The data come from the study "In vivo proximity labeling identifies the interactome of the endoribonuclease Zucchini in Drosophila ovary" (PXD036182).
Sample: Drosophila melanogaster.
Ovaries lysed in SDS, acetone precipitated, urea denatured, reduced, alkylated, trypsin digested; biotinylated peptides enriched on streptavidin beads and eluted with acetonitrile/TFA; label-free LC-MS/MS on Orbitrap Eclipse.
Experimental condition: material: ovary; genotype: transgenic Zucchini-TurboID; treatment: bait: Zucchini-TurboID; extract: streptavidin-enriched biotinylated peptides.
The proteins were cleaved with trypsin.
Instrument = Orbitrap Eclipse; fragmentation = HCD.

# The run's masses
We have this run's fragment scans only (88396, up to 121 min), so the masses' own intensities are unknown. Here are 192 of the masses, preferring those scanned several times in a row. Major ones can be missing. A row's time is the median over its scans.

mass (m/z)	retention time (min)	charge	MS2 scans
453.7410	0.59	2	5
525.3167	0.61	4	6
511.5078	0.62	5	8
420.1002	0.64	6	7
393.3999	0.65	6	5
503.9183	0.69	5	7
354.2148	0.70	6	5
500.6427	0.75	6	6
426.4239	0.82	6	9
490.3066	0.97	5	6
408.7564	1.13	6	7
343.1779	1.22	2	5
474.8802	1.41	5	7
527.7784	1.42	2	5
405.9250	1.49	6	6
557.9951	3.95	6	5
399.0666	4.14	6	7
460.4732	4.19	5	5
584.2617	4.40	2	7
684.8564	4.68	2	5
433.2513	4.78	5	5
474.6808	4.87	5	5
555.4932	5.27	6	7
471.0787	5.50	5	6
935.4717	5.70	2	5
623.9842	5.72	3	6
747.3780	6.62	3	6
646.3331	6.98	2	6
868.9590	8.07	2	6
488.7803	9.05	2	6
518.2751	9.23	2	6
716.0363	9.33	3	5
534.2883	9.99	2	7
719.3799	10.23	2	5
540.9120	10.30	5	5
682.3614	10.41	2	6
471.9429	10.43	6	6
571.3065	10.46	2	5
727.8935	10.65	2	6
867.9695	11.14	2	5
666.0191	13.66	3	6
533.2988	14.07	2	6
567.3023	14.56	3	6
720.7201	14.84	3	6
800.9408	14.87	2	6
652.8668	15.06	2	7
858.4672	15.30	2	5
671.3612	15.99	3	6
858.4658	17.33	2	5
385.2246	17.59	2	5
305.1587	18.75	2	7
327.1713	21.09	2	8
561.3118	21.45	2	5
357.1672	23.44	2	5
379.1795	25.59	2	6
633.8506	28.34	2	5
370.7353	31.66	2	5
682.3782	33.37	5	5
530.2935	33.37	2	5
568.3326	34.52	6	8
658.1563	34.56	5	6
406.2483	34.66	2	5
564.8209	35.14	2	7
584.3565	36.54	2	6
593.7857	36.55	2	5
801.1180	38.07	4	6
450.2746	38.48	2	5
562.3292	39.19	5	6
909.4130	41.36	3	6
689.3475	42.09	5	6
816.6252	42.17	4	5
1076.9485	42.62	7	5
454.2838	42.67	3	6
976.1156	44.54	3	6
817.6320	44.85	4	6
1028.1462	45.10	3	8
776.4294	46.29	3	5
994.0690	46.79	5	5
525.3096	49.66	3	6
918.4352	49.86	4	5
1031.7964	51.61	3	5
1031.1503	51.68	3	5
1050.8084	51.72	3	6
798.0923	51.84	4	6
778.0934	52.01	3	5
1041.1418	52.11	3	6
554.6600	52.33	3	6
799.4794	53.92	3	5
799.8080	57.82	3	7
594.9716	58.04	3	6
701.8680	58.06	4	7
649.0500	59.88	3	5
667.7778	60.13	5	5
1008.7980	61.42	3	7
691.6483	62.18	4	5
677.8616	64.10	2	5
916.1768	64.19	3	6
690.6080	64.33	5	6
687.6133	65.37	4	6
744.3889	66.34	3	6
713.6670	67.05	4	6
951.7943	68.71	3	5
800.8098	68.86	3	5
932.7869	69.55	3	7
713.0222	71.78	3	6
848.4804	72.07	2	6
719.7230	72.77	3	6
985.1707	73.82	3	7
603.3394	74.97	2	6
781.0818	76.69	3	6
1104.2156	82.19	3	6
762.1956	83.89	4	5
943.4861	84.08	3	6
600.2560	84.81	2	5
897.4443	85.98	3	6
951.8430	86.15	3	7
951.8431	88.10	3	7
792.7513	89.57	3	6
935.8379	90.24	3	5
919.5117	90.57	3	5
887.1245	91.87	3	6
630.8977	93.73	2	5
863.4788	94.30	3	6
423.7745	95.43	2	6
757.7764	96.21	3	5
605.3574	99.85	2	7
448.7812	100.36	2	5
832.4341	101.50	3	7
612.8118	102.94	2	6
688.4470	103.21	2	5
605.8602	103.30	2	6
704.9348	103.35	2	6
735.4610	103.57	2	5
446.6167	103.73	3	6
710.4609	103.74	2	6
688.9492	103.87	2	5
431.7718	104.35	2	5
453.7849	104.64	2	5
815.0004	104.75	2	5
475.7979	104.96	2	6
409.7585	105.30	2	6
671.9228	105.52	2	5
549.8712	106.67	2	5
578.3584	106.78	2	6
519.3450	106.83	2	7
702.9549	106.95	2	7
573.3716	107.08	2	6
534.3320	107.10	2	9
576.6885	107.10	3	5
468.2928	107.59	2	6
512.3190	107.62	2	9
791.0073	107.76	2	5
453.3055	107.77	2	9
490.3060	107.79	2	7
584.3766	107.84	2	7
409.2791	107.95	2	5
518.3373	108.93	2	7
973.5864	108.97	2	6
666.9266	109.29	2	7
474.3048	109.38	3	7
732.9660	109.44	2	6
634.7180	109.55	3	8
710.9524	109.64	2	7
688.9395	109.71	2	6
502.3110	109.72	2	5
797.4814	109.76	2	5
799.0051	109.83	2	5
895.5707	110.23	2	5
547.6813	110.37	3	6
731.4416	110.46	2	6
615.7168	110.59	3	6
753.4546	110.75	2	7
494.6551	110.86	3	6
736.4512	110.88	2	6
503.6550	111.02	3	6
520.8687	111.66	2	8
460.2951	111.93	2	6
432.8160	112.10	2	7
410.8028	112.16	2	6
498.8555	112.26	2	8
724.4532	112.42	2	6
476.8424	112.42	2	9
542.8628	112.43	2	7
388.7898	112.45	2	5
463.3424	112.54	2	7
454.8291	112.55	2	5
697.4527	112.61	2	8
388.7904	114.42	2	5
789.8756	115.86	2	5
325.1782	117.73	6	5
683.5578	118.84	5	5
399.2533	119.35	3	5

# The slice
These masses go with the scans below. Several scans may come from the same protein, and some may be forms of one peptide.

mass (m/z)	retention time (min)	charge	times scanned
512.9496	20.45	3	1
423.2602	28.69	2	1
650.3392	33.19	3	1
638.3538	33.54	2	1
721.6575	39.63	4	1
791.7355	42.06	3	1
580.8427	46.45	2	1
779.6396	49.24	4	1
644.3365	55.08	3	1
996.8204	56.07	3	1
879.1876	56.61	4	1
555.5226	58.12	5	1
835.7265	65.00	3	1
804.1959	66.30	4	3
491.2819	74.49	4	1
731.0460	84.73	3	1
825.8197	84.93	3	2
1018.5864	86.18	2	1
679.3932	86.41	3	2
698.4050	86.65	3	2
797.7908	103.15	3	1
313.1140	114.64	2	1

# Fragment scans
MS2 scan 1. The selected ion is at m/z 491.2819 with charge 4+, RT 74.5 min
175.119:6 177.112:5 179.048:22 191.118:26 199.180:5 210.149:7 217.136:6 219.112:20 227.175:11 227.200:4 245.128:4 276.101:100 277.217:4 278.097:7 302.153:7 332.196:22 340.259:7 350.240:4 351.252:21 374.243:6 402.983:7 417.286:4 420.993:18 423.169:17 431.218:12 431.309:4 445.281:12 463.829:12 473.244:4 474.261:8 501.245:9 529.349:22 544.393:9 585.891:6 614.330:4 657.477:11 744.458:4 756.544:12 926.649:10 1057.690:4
What each peak is: 175.119 (y1), 431.309 (y3), 463.829 (y8 2+), 529.349 (y9 2+), 544.393 (y4), 585.891 (y10 2+), 657.477 (y5), 756.544 (y6), 926.649 (y8), 1057.690 (y9)
Top hit: SGSLMANMIMGIVLLKKR (0.90)
Source protein: Endoplasmic reticulum GDP-fucose transporter (Efr, Q9W429)

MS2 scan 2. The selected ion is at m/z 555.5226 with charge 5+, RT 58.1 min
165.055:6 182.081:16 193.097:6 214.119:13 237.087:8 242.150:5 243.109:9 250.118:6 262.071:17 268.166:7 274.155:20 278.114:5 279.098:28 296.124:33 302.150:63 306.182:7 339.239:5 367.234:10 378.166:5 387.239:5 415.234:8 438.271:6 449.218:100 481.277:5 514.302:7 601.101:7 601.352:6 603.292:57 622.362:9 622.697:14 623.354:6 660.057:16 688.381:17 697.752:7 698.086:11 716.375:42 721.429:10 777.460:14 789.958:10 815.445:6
What each peak is: 243.109 (b3), 622.362 (y16 3+), 622.697 (y16 3+ iso1), 660.057 (y17 3+), 697.752 (y18 3+), 698.086 (y18 3+ iso1), 721.429 (y12 2+), 789.958 (y13 2+)
Top hit: GGQLQQALLSAKHTLDWQRVLVLAK (0.90)
Source protein: Elongator complex protein 1 (Elp1, Q9VGK7)

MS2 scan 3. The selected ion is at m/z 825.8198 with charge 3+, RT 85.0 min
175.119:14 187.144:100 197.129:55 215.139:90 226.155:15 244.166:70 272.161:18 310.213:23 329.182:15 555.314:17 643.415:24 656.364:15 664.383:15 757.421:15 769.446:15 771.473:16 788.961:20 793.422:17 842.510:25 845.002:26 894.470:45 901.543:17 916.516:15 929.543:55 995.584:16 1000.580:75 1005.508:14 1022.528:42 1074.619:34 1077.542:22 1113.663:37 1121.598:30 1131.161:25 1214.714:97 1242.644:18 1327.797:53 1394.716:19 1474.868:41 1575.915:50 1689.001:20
What each peak is: 187.144 (a2), 197.129 (b2-H2O), 215.139 (b2), 226.155 (y2-H2O), 244.166 (y2), 272.161 (int TLG), 310.213 (b3-H2O), 555.314 (b6-H2O), 643.415 (y6), 656.364 (b7-H2O), 769.446 (b8-H2O), 771.473 (y7), 842.510 (y8), 845.002 (y16 2+), 901.543 (y17 2+), 929.543 (y9), 995.584 (y19 2+), 1000.580 (y10), 1074.619 (y21 2+), 1113.663 (y11), 1131.161 (y22 2+), 1214.714 (y12), 1327.797 (y13), 1474.868 (y14), 1575.915 (y15), 1689.001 (y16)
Top hit: ITLGTSTLLTFITLASAQGKTLPK (0.99)
Source protein: pH-sensitive chloride channel 2 (CT21430, Q9W4G1)

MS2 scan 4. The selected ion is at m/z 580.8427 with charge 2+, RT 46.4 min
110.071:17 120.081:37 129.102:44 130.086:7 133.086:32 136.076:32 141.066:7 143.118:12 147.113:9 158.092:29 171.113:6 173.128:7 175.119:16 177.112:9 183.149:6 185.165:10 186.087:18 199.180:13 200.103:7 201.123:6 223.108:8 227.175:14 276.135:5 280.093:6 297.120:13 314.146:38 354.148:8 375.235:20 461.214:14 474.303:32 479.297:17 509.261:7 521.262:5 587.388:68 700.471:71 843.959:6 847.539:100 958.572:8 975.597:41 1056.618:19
What each peak is: 120.081 (imm(F)), 158.092 (a2), 173.128 (int SL-CO), 175.119 (y1), 186.087 (b2), 199.180 (int II-CO), 200.103 (int AQ), 201.123 (int SL), 227.175 (int II), 276.135 (int QF), 297.120 (b3-NH3), 314.146 (b3), 375.235 (y3), 461.214 (b4), 474.303 (y4), 479.297 (y8-H2O 2+), 587.388 (y5), 700.471 (y6), 847.539 (y7), 958.572 (y8-NH3), 975.597 (y8)
Top hit: NAQFIIVSLR (0.99)
Source protein: Structural maintenance of chromosomes protein (glu, Q9U6I2)

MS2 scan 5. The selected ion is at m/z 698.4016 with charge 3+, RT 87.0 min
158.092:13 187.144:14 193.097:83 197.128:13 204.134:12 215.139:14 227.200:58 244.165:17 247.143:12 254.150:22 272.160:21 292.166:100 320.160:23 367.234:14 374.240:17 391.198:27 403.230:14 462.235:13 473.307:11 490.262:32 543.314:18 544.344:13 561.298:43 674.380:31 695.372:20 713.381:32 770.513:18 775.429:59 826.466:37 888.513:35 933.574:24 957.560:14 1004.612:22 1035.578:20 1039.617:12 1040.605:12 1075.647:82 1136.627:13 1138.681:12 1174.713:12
What each peak is: 187.144 (int TL-CO), 197.128 (int TL-H2O), 204.134 (y2), 215.139 (int TL), 244.165 (a2), 254.150 (b2-H2O), 272.160 (b2), 367.234 (b3-H2O), 403.230 (y4), 490.262 (y5), 543.314 (b5), 561.298 (y6), 674.380 (y7), 713.381 (b7-H2O), 775.429 (y8), 826.466 (y16 2+), 888.513 (y9), 957.560 (b9), 1035.578 (y10), 1040.605 (b10-H2O), 1136.627 (y11)
Top hit: (+57.02)-ITLGTSTLLTFITLASAQGK (0.65); else something else (0.35)
Source protein: pH-sensitive chloride channel 2 (CT21430, Q9W4G1), if the peptide is right

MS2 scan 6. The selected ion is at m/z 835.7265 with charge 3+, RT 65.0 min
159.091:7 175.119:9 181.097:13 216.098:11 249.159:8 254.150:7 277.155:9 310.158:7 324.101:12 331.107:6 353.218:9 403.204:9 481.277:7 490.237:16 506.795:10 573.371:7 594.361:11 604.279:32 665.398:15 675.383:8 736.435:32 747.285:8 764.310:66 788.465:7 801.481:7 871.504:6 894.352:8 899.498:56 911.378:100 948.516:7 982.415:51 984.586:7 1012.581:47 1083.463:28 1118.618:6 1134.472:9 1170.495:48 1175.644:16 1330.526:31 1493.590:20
What each peak is: 175.119 (y1), 249.159 (int YI-CO), 277.155 (int YI), 324.101 (int YC(+57.02)), 353.218 (b3), 403.204 (y3), 481.277 (b4), 490.237 (y4), 506.795 (b9 2+), 594.361 (b5), 604.279 (y5), 665.398 (b6), 736.435 (b7), 764.310 (y6), 871.504 (a8), 894.352 (y7-NH3), 899.498 (b8), 911.378 (y7), 982.415 (y8), 984.586 (a9), 1012.581 (b9), 1083.463 (y9), 1170.495 (y10), 1175.644 (b10), 1330.526 (y11), 1493.590 (y12)
Top hit: (-17.03)-QLKQLAAYIYC(+57.02)STAFC(+57.02)NSNNR (0.99)
Source protein: Putative fatty acyl-CoA reductase CG8303 (CG8303, A1ZAI3)

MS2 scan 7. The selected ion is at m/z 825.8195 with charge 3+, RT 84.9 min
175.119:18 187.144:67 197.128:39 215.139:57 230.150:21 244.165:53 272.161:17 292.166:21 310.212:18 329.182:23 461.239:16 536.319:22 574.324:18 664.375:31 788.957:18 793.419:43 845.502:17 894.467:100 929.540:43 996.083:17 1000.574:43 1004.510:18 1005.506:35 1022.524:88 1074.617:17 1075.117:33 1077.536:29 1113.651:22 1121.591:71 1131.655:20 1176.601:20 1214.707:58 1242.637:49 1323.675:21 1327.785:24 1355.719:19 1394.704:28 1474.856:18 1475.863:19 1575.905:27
Same precursor as scan 3 and at about the same time. The peaks in common include scan 3's y9, y10, y11, y12, y13, y14, y15 and y21 2+.
What each peak is: 187.144 (a2), 197.128 (b2-H2O), 215.139 (b2), 244.165 (y2), 272.161 (int TLG), 310.212 (b3-H2O), 929.540 (y9), 1000.574 (y10), 1074.617 (y21 2+), 1075.117 (y21 2+ iso1), 1113.651 (y11), 1214.707 (y12), 1327.785 (y13), 1474.856 (y14), 1475.863 (b14), 1575.905 (y15)
Top hit: ITLGTSTLLTFITLASAQGKTLPK (0.90)
Source protein: pH-sensitive chloride channel 2 (CT21430, Q9W4G1)

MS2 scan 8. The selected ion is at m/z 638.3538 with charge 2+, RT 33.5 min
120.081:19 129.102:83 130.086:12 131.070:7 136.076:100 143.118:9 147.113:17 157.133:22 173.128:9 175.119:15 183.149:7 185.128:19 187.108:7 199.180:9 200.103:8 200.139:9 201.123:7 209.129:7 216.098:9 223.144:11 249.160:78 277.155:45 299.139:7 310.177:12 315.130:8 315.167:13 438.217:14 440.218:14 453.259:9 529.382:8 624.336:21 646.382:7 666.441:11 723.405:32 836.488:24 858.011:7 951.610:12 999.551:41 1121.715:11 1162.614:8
What each peak is: 129.102 (y1-H2O), 130.086 (y1-NH3), 136.076 (imm(Y)), 147.113 (y1), 187.108 (int VS), 216.098 (int SQ), 249.160 (a2), 277.155 (b2), 310.177 (y2), 315.167 (int VSQ), 440.218 (b3), 624.336 (y5), 723.405 (y6), 836.488 (y7), 999.551 (y8), 1162.614 (y9)
Top hit: IYYIVSQVYK (0.99)
Source protein: MMS19 nucleotide excision repair protein (Mms19, Q95U54)

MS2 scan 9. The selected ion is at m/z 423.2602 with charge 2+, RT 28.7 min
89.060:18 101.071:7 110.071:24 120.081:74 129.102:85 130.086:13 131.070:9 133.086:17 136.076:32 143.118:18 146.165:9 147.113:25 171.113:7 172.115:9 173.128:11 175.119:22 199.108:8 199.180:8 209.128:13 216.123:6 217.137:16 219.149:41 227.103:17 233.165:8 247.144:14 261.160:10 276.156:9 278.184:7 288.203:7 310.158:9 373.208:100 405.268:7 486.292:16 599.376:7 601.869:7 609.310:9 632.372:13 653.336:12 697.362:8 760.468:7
What each peak is: 120.081 (imm(F)), 129.102 (y1-H2O), 130.086 (y1-NH3), 147.113 (y1), 199.108 (int PE-CO), 219.149 (a2), 227.103 (int PE), 233.165 (int FI-CO), 247.144 (b2), 261.160 (int FI), 276.156 (y2), 373.208 (y3), 486.292 (y4), 599.376 (y5)
Top hit: VFIIPEK (0.99)
Source protein: Putative fatty acyl-CoA reductase CG8303 (CG8303, A1ZAI3)

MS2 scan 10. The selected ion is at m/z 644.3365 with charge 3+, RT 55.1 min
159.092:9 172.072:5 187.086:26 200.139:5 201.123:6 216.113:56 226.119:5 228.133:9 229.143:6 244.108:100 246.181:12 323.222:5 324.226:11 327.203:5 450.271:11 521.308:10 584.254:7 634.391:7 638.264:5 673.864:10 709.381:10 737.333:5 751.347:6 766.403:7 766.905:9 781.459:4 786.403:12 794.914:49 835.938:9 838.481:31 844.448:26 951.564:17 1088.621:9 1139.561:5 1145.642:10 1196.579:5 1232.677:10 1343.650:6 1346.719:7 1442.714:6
What each peak is: 159.092 (imm(W)), 172.072 (int GN), 216.113 (a2), 244.108 (b2), 246.181 (y2), 450.271 (y4), 521.308 (y5), 634.391 (y6), 673.864 (y13 2+), 709.381 (y14 2+), 766.403 (y15 2+), 766.905 (y15 2+ iso1), 781.459 (y7), 786.403 (y16-NH3 2+), 794.914 (y16 2+), 835.938 (y17-NH3 2+), 838.481 (y8), 844.448 (y17 2+), 951.564 (y9), 1088.621 (y10), 1145.642 (y11), 1232.677 (y12), 1346.719 (y13)
Top hit: GWVGNANSGHLGFLAGFVK (0.99)
Source protein: Putative fatty acyl-CoA reductase CG8303 (CG8303, A1ZAI3)

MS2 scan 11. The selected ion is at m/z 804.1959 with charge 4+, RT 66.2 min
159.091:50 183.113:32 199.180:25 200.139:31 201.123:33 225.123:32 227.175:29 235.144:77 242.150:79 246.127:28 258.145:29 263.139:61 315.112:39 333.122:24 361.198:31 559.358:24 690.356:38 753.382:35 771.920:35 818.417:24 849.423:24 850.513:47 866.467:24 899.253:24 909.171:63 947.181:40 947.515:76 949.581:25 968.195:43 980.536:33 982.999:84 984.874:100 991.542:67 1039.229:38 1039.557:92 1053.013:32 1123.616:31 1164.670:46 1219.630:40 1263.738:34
What each peak is: 225.123 (b2-NH3), 242.150 (b2), 559.358 (y5), 850.513 (y7), 949.581 (y8), 991.542 (y26 3+), 1164.670 (y10), 1263.738 (y11)
Top hit: LQAADASSEQRIKIYYIVSQVYKLSALR (0.60); else something else (0.40)
Source protein: MMS19 nucleotide excision repair protein (Mms19, Q95U54), if the peptide is right

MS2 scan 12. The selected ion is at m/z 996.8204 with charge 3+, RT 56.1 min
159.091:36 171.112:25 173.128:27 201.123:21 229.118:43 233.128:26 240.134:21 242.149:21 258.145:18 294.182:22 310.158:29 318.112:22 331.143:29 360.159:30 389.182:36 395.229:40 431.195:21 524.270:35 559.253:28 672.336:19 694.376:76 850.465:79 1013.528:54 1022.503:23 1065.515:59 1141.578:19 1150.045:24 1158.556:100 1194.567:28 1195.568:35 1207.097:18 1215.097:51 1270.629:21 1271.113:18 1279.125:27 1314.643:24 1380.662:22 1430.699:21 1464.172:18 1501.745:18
What each peak is: 159.091 (imm(W)), 171.112 (int GL), 201.123 (a2), 229.118 (b2), 242.149 (int QL), 294.182 (y2), 318.112 (int DMA), 331.143 (int MAQ), 360.159 (b3), 395.229 (y3), 431.195 (b4), 524.270 (y4), 559.253 (b5), 672.336 (b6), 694.376 (y6), 850.465 (y8), 1013.528 (y9), 1065.515 (y19 2+), 1141.578 (y10), 1150.045 (y20-NH3 2+), 1158.556 (y20 2+), 1215.097 (y21 2+), 1279.125 (y22 2+), 1314.643 (y23 2+), 1430.699 (b12), 1501.745 (b13)
Top hit: LDMAQLWSTRVEAGC(+57.02)QQYGVGLETFK selected as M+1 (0.99)
Source protein: Large ribosomal subunit protein bL20m (mRpL20, Q9VU36)

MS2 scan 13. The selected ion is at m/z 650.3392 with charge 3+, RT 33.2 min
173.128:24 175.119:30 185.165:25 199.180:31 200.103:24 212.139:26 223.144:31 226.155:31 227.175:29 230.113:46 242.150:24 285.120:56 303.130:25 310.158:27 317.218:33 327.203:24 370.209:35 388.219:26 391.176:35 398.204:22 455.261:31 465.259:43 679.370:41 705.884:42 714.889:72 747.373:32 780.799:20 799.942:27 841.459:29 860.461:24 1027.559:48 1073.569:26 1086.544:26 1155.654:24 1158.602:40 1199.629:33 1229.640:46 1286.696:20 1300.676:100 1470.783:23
What each peak is: none
Top hit: no reliable match

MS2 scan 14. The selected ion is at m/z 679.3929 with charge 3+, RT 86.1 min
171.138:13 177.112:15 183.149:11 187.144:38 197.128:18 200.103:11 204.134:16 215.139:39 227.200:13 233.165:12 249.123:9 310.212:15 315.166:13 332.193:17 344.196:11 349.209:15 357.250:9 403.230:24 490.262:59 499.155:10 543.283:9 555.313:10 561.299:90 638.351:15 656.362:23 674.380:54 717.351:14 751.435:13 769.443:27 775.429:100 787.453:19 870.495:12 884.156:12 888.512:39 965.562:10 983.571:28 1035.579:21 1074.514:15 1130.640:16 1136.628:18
Compared with scan 7, the neutral mass is about 439.28 Da lighter. Recurring here: scan 7's b2. Moved by the same mass: scan 7's y9 to 490.262 (y5 here), y10 to 561.299 (y6 here), y12 to 775.429 (y8 here), y13 to 888.512 (y9 here), y14 to 1035.579 (y10 here).
What each peak is: 187.144 (a2), 197.128 (b2-H2O), 200.103 (int AQ), 204.134 (y2), 215.139 (b2), 249.123 (int TF), 310.212 (b3-H2O), 315.166 (y3-NH3), 332.193 (y3), 403.230 (y4), 490.262 (y5), 543.283 (y6-H2O), 555.313 (b6-H2O), 561.299 (y6), 656.362 (b7-H2O), 769.443 (b8-H2O), 775.429 (y8), 787.453 (b8), 888.512 (y9), 983.571 (b10-H2O), 1035.579 (y10), 1130.640 (b11-H2O), 1136.628 (y11)
Top hit: ITLGTSTLLTFITLASAQGK (0.99)
Source protein: pH-sensitive chloride channel 2 (CT21430, Q9W4G1)

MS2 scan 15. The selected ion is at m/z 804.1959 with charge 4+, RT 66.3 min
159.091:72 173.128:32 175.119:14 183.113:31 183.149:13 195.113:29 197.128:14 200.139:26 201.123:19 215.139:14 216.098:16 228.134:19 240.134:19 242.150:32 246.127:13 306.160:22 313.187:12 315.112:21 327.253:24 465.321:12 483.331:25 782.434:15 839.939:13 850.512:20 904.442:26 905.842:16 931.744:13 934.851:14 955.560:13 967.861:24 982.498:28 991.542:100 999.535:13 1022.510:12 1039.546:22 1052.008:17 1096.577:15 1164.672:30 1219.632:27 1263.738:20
What each peak is: 175.119 (y1), 242.150 (b2), 313.187 (b3), 850.512 (y7), 905.842 (y23 3+), 967.861 (y25 3+), 991.542 (y26 3+), 1164.672 (y10), 1263.738 (y11)
Top hit: LQAADASSEQRIKIYYIVSQVYKLSALR (0.90)
Source protein: MMS19 nucleotide excision repair protein (Mms19, Q95U54)

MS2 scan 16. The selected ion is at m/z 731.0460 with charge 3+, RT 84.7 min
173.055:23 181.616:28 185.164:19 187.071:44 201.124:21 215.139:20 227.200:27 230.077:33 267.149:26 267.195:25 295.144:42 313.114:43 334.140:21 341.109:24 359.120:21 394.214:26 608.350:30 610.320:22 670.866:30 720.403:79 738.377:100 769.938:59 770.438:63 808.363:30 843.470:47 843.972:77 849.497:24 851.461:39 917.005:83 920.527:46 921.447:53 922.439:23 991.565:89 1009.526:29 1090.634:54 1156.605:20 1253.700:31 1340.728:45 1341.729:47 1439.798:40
What each peak is: 173.055 (b2), 187.071 (int GE), 230.077 (b3), 267.149 (int FF-CO), 295.144 (int FF), 334.140 (int GEF), 341.109 (b4-H2O), 359.120 (b4), 394.214 (int FFV), 608.350 (y5), 670.866 (y12 2+), 720.403 (y13 2+), 769.938 (y14 2+), 770.438 (y14 2+ iso1), 843.470 (y15 2+), 843.972 (y15 2+ iso1), 849.497 (y7), 917.005 (y16 2+), 920.527 (y8), 991.565 (y9), 1090.634 (y10), 1253.700 (y11), 1340.728 (y12), 1341.729 (y12 iso1), 1439.798 (y13)
Top hit: GDGEFFVVSYVAAQLGRTFK (0.99)
Source protein: Elongator complex protein 1 (Elp1, Q9VGK7)

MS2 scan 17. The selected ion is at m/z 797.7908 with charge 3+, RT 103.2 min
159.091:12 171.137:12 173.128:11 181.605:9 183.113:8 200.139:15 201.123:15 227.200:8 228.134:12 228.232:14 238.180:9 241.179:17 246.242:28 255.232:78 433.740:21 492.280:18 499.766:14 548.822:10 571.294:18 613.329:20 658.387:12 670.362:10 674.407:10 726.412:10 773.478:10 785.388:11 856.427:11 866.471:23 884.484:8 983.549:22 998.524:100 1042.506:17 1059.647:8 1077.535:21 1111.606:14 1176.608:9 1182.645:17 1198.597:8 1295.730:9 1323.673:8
What each peak is: 173.128 (int LS-CO), 183.113 (int LS-H2O), 200.139 (a2), 201.123 (int LS), 228.134 (b2), 499.766 (y8 2+), 613.329 (b6), 658.387 (y5), 726.412 (b7), 866.471 (b9-H2O), 884.484 (b9), 983.549 (b10), 998.524 (y8), 1111.606 (y9), 1182.645 (y10), 1295.730 (y11)
Top hit: (+57.02)-VAGTNLLSAVLIALPQDLLQER (0.30); else something else (0.70)
Source protein: MMS19 nucleotide excision repair protein (Mms19, Q95U54), if the peptide is right

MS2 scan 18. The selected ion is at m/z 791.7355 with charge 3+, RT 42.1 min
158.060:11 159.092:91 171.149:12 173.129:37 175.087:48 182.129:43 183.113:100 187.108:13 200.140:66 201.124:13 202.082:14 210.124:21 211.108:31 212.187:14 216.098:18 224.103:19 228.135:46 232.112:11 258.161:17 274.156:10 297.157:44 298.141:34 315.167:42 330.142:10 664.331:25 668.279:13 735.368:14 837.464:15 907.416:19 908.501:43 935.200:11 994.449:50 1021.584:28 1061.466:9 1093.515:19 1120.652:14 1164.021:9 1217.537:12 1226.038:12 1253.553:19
What each peak is: 315.167 (y3-H2O), 664.331 (y6), 735.368 (y7), 837.464 (b8), 907.416 (y9), 908.501 (b9), 994.449 (y10), 1021.584 (b10), 1093.515 (y11), 1120.652 (b11), 1253.553 (y12)
Top hit: LFHPATGIALVC(+57.02)VSGDAPYAADK (0.90)
Source protein: MMS19 nucleotide excision repair protein (Mms19, Q95U54)

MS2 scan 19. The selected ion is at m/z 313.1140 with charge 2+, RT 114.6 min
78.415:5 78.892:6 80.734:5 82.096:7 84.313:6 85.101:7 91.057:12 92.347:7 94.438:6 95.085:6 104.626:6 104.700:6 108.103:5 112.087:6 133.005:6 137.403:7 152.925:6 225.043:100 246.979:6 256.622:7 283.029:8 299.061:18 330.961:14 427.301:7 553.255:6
What each peak is: none
Top hit: no peptide assigned

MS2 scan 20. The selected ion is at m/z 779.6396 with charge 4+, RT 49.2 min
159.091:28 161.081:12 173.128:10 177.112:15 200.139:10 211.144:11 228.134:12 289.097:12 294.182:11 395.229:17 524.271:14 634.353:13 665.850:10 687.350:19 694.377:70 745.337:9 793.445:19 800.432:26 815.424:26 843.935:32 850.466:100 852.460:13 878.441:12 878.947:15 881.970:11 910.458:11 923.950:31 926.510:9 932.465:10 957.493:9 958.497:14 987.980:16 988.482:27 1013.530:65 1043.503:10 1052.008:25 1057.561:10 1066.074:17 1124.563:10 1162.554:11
What each peak is: 159.091 (imm(W)), 289.097 (int C(+57.02)Q), 294.182 (y2), 395.229 (y3), 524.271 (y4), 665.850 (b11 2+), 687.350 (b6), 694.377 (y6), 793.445 (y7), 800.432 (b7), 815.424 (b14 2+), 843.935 (b15 2+), 850.466 (y8), 923.950 (b16 2+), 987.980 (b17 2+), 988.482 (b17 2+ iso1), 1013.530 (y9), 1043.503 (b18-NH3 2+), 1052.008 (b18 2+), 1124.563 (y10-NH3)
Top hit: KLDMAQLWSTRVEAGC(+57.02)QQYGVGLETFK (0.99)
Source protein: Large ribosomal subunit protein bL20m (mRpL20, Q9VU36)

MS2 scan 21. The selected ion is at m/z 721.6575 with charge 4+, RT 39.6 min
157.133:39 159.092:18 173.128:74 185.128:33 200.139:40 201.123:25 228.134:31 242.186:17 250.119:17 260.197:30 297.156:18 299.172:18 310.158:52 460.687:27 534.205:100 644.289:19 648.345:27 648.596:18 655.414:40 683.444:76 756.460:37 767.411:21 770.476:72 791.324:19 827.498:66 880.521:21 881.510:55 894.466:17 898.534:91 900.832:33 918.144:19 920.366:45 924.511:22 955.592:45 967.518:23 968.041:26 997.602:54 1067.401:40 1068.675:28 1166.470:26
What each peak is: 157.133 (a2), 185.128 (b2), 242.186 (y2-H2O), 260.197 (y2), 297.156 (int PQA), 299.172 (b3), 655.414 (y6), 756.460 (y7), 827.498 (y8), 955.592 (y9), 1068.675 (y10)
Top hit: LANYC(+57.02)VHHLKAFVYVLKATPQAVIK (0.90)
Source protein: MMS19 nucleotide excision repair protein (Mms19, Q95U54)

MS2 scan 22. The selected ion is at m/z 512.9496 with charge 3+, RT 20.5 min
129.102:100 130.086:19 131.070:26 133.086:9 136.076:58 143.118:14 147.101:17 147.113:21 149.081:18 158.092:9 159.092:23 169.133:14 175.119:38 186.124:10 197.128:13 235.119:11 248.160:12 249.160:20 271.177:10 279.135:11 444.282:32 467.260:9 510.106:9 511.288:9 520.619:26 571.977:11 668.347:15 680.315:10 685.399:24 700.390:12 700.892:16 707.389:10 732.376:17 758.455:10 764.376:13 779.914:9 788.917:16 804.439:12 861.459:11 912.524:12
What each peak is: 129.102 (y1-H2O), 130.086 (y1-NH3), 147.113 (y1), 159.092 (imm(W)), 235.119 (b2), 248.160 (y2), 444.282 (y4), 467.260 (y12 3+), 680.315 (b6), 700.390 (y12 2+), 700.892 (y12 2+ iso1), 758.455 (y6)
Top hit: HPPNSFVWKPVTK (0.99)
Source protein: Putative fatty acyl-CoA reductase CG8303 (CG8303, A1ZAI3)

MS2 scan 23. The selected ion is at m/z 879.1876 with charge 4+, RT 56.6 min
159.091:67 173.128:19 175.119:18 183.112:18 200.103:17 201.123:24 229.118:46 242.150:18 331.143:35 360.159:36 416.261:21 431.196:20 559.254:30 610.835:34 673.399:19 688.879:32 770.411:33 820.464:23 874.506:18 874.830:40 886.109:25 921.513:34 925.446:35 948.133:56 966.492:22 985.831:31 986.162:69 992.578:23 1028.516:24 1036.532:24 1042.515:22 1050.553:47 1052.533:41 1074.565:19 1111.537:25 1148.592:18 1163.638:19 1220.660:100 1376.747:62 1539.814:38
What each peak is: 159.091 (imm(W)), 175.119 (y1), 200.103 (int AQ), 201.123 (a2), 229.118 (b2), 242.150 (int QL), 331.143 (int MAQ), 360.159 (b3), 416.261 (y4), 431.196 (b4), 559.254 (b5), 610.835 (y11 2+), 673.399 (y6), 688.879 (y13 2+), 770.411 (y14 2+), 820.464 (y7), 886.109 (y24 3+), 921.513 (y8), 948.133 (y25 3+), 985.831 (y26 3+), 986.162 (y26 3+ iso1), 1028.516 (y27 3+), 1042.515 (y19 2+), 1050.553 (y9), 1163.638 (y10), 1220.660 (y11), 1376.747 (y13), 1539.814 (y14)
Top hit: LDMAQLWSTRVEAGC(+57.02)QQYGVGLETFKEGLAR (0.99)
Source protein: Large ribosomal subunit protein bL20m (mRpL20, Q9VU36)

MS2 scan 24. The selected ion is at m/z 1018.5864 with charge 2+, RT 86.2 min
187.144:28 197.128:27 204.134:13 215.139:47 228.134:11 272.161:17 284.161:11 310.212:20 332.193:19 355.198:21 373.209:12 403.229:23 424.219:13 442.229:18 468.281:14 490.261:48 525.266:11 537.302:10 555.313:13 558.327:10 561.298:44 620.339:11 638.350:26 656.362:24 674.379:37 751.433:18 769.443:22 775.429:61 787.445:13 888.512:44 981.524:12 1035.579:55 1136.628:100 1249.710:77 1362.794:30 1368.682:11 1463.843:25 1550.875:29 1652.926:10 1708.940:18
The same neutral mass as scan 14, in a different charge state and at about the same time. Recurring here: scan 14's y3, y4, y5, y6, y8, y9, y10 and y11.
What each peak is: 187.144 (a2), 197.128 (b2-H2O), 204.134 (y2), 215.139 (b2), 272.161 (int TLG), 310.212 (b3-H2O), 332.193 (y3), 373.209 (int TLGT), 403.229 (y4), 468.281 (b5-H2O), 490.261 (y5), 555.313 (b6-H2O), 561.298 (y6), 656.362 (b7-H2O), 769.443 (b8-H2O), 775.429 (y8), 888.512 (y9), 1035.579 (y10), 1136.628 (y11), 1249.710 (y12), 1362.794 (b13), 1463.843 (y14), 1550.875 (y15), 1708.940 (y17)
Top hit: ITLGTSTLLTFITLASAQGK (0.99)
Source protein: pH-sensitive chloride channel 2 (CT21430, Q9W4G1)

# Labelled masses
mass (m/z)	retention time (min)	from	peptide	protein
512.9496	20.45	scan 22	HPPNSFVWKPVTK	CG8303
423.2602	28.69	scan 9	VFIIPEK	CG8303
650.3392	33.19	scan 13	no label	-
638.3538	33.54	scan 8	IYYIVSQVYK	Mms19
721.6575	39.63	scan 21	LANYC(+57.02)VHHLKAFVYVLKATPQAVIK	Mms19
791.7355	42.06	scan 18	LFHPATGIALVC(+57.02)VSGDAPYAADK	Mms19
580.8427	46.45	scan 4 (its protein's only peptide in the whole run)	NAQFIIVSLR	glu (rests on one peptide)
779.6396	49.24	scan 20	KLDMAQLWSTRVEAGC(+57.02)QQYGVGLETFK	mRpL20
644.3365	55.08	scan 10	GWVGNANSGHLGFLAGFVK	CG8303
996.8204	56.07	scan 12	LDMAQLWSTRVEAGC(+57.02)QQYGVGLETFK selected as M+1	mRpL20
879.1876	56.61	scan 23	LDMAQLWSTRVEAGC(+57.02)QQYGVGLETFKEGLAR	mRpL20
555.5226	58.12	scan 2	GGQLQQALLSAKHTLDWQRVLVLAK	Elp1
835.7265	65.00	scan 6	(-17.03)-QLKQLAAYIYC(+57.02)STAFC(+57.02)NSNNR	CG8303
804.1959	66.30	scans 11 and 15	LQAADASSEQRIKIYYIVSQVYKLSALR	Mms19
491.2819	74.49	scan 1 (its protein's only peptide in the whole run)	SGSLMANMIMGIVLLKKR	Efr (rests on one peptide)
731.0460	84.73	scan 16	GDGEFFVVSYVAAQLGRTFK	Elp1
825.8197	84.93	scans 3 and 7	ITLGTSTLLTFITLASAQGKTLPK	pH-sensitive chloride channel 2 (Q9W4G1)
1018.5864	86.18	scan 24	ITLGTSTLLTFITLASAQGK	pH-sensitive chloride channel 2 (Q9W4G1)
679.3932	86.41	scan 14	ITLGTSTLLTFITLASAQGK	pH-sensitive chloride channel 2 (Q9W4G1)
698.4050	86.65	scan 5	(+57.02)-ITLGTSTLLTFITLASAQGK (uncertain)	pH-sensitive chloride channel 2 (Q9W4G1), if the peptide is right
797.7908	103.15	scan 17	(+57.02)-VAGTNLLSAVLIALPQDLLQER (only a guess)	Mms19, if the peptide is right
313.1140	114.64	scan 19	no label	-

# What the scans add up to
- Scans 2 and 16: 2 peptides of Elongator complex protein 1 (Elp1, Q9VGK7). These scans cover residues 197-216 and 941-965 of its 1252 residues.
- Scans 3, 7, 14 and 24: 2 peptides of pH-sensitive chloride channel 2 (CT21430, Q9W4G1). These scans cover residues 294-317 of its 524 residues. Scan 5 may belong here too.
- Scans 6, 9, 10 and 22: 4 peptides of Putative fatty acyl-CoA reductase CG8303 (CG8303, A1ZAI3). These scans cover residues 173-193, 277-295, 365-377 and 398-404 of its 543 residues.
- Scans 8, 15, 18 and 21: 4 peptides of MMS19 nucleotide excision repair protein (Mms19, Q95U54). These scans cover residues 353-375, 384-411 and 808-832 of its 959 residues. Scans 11 and 17 may belong here too.
- Scans 12, 20 and 23: 3 peptides of Large ribosomal subunit protein bL20m (mRpL20, Q9VU36). These scans cover residues 61-92 of its 150 residues.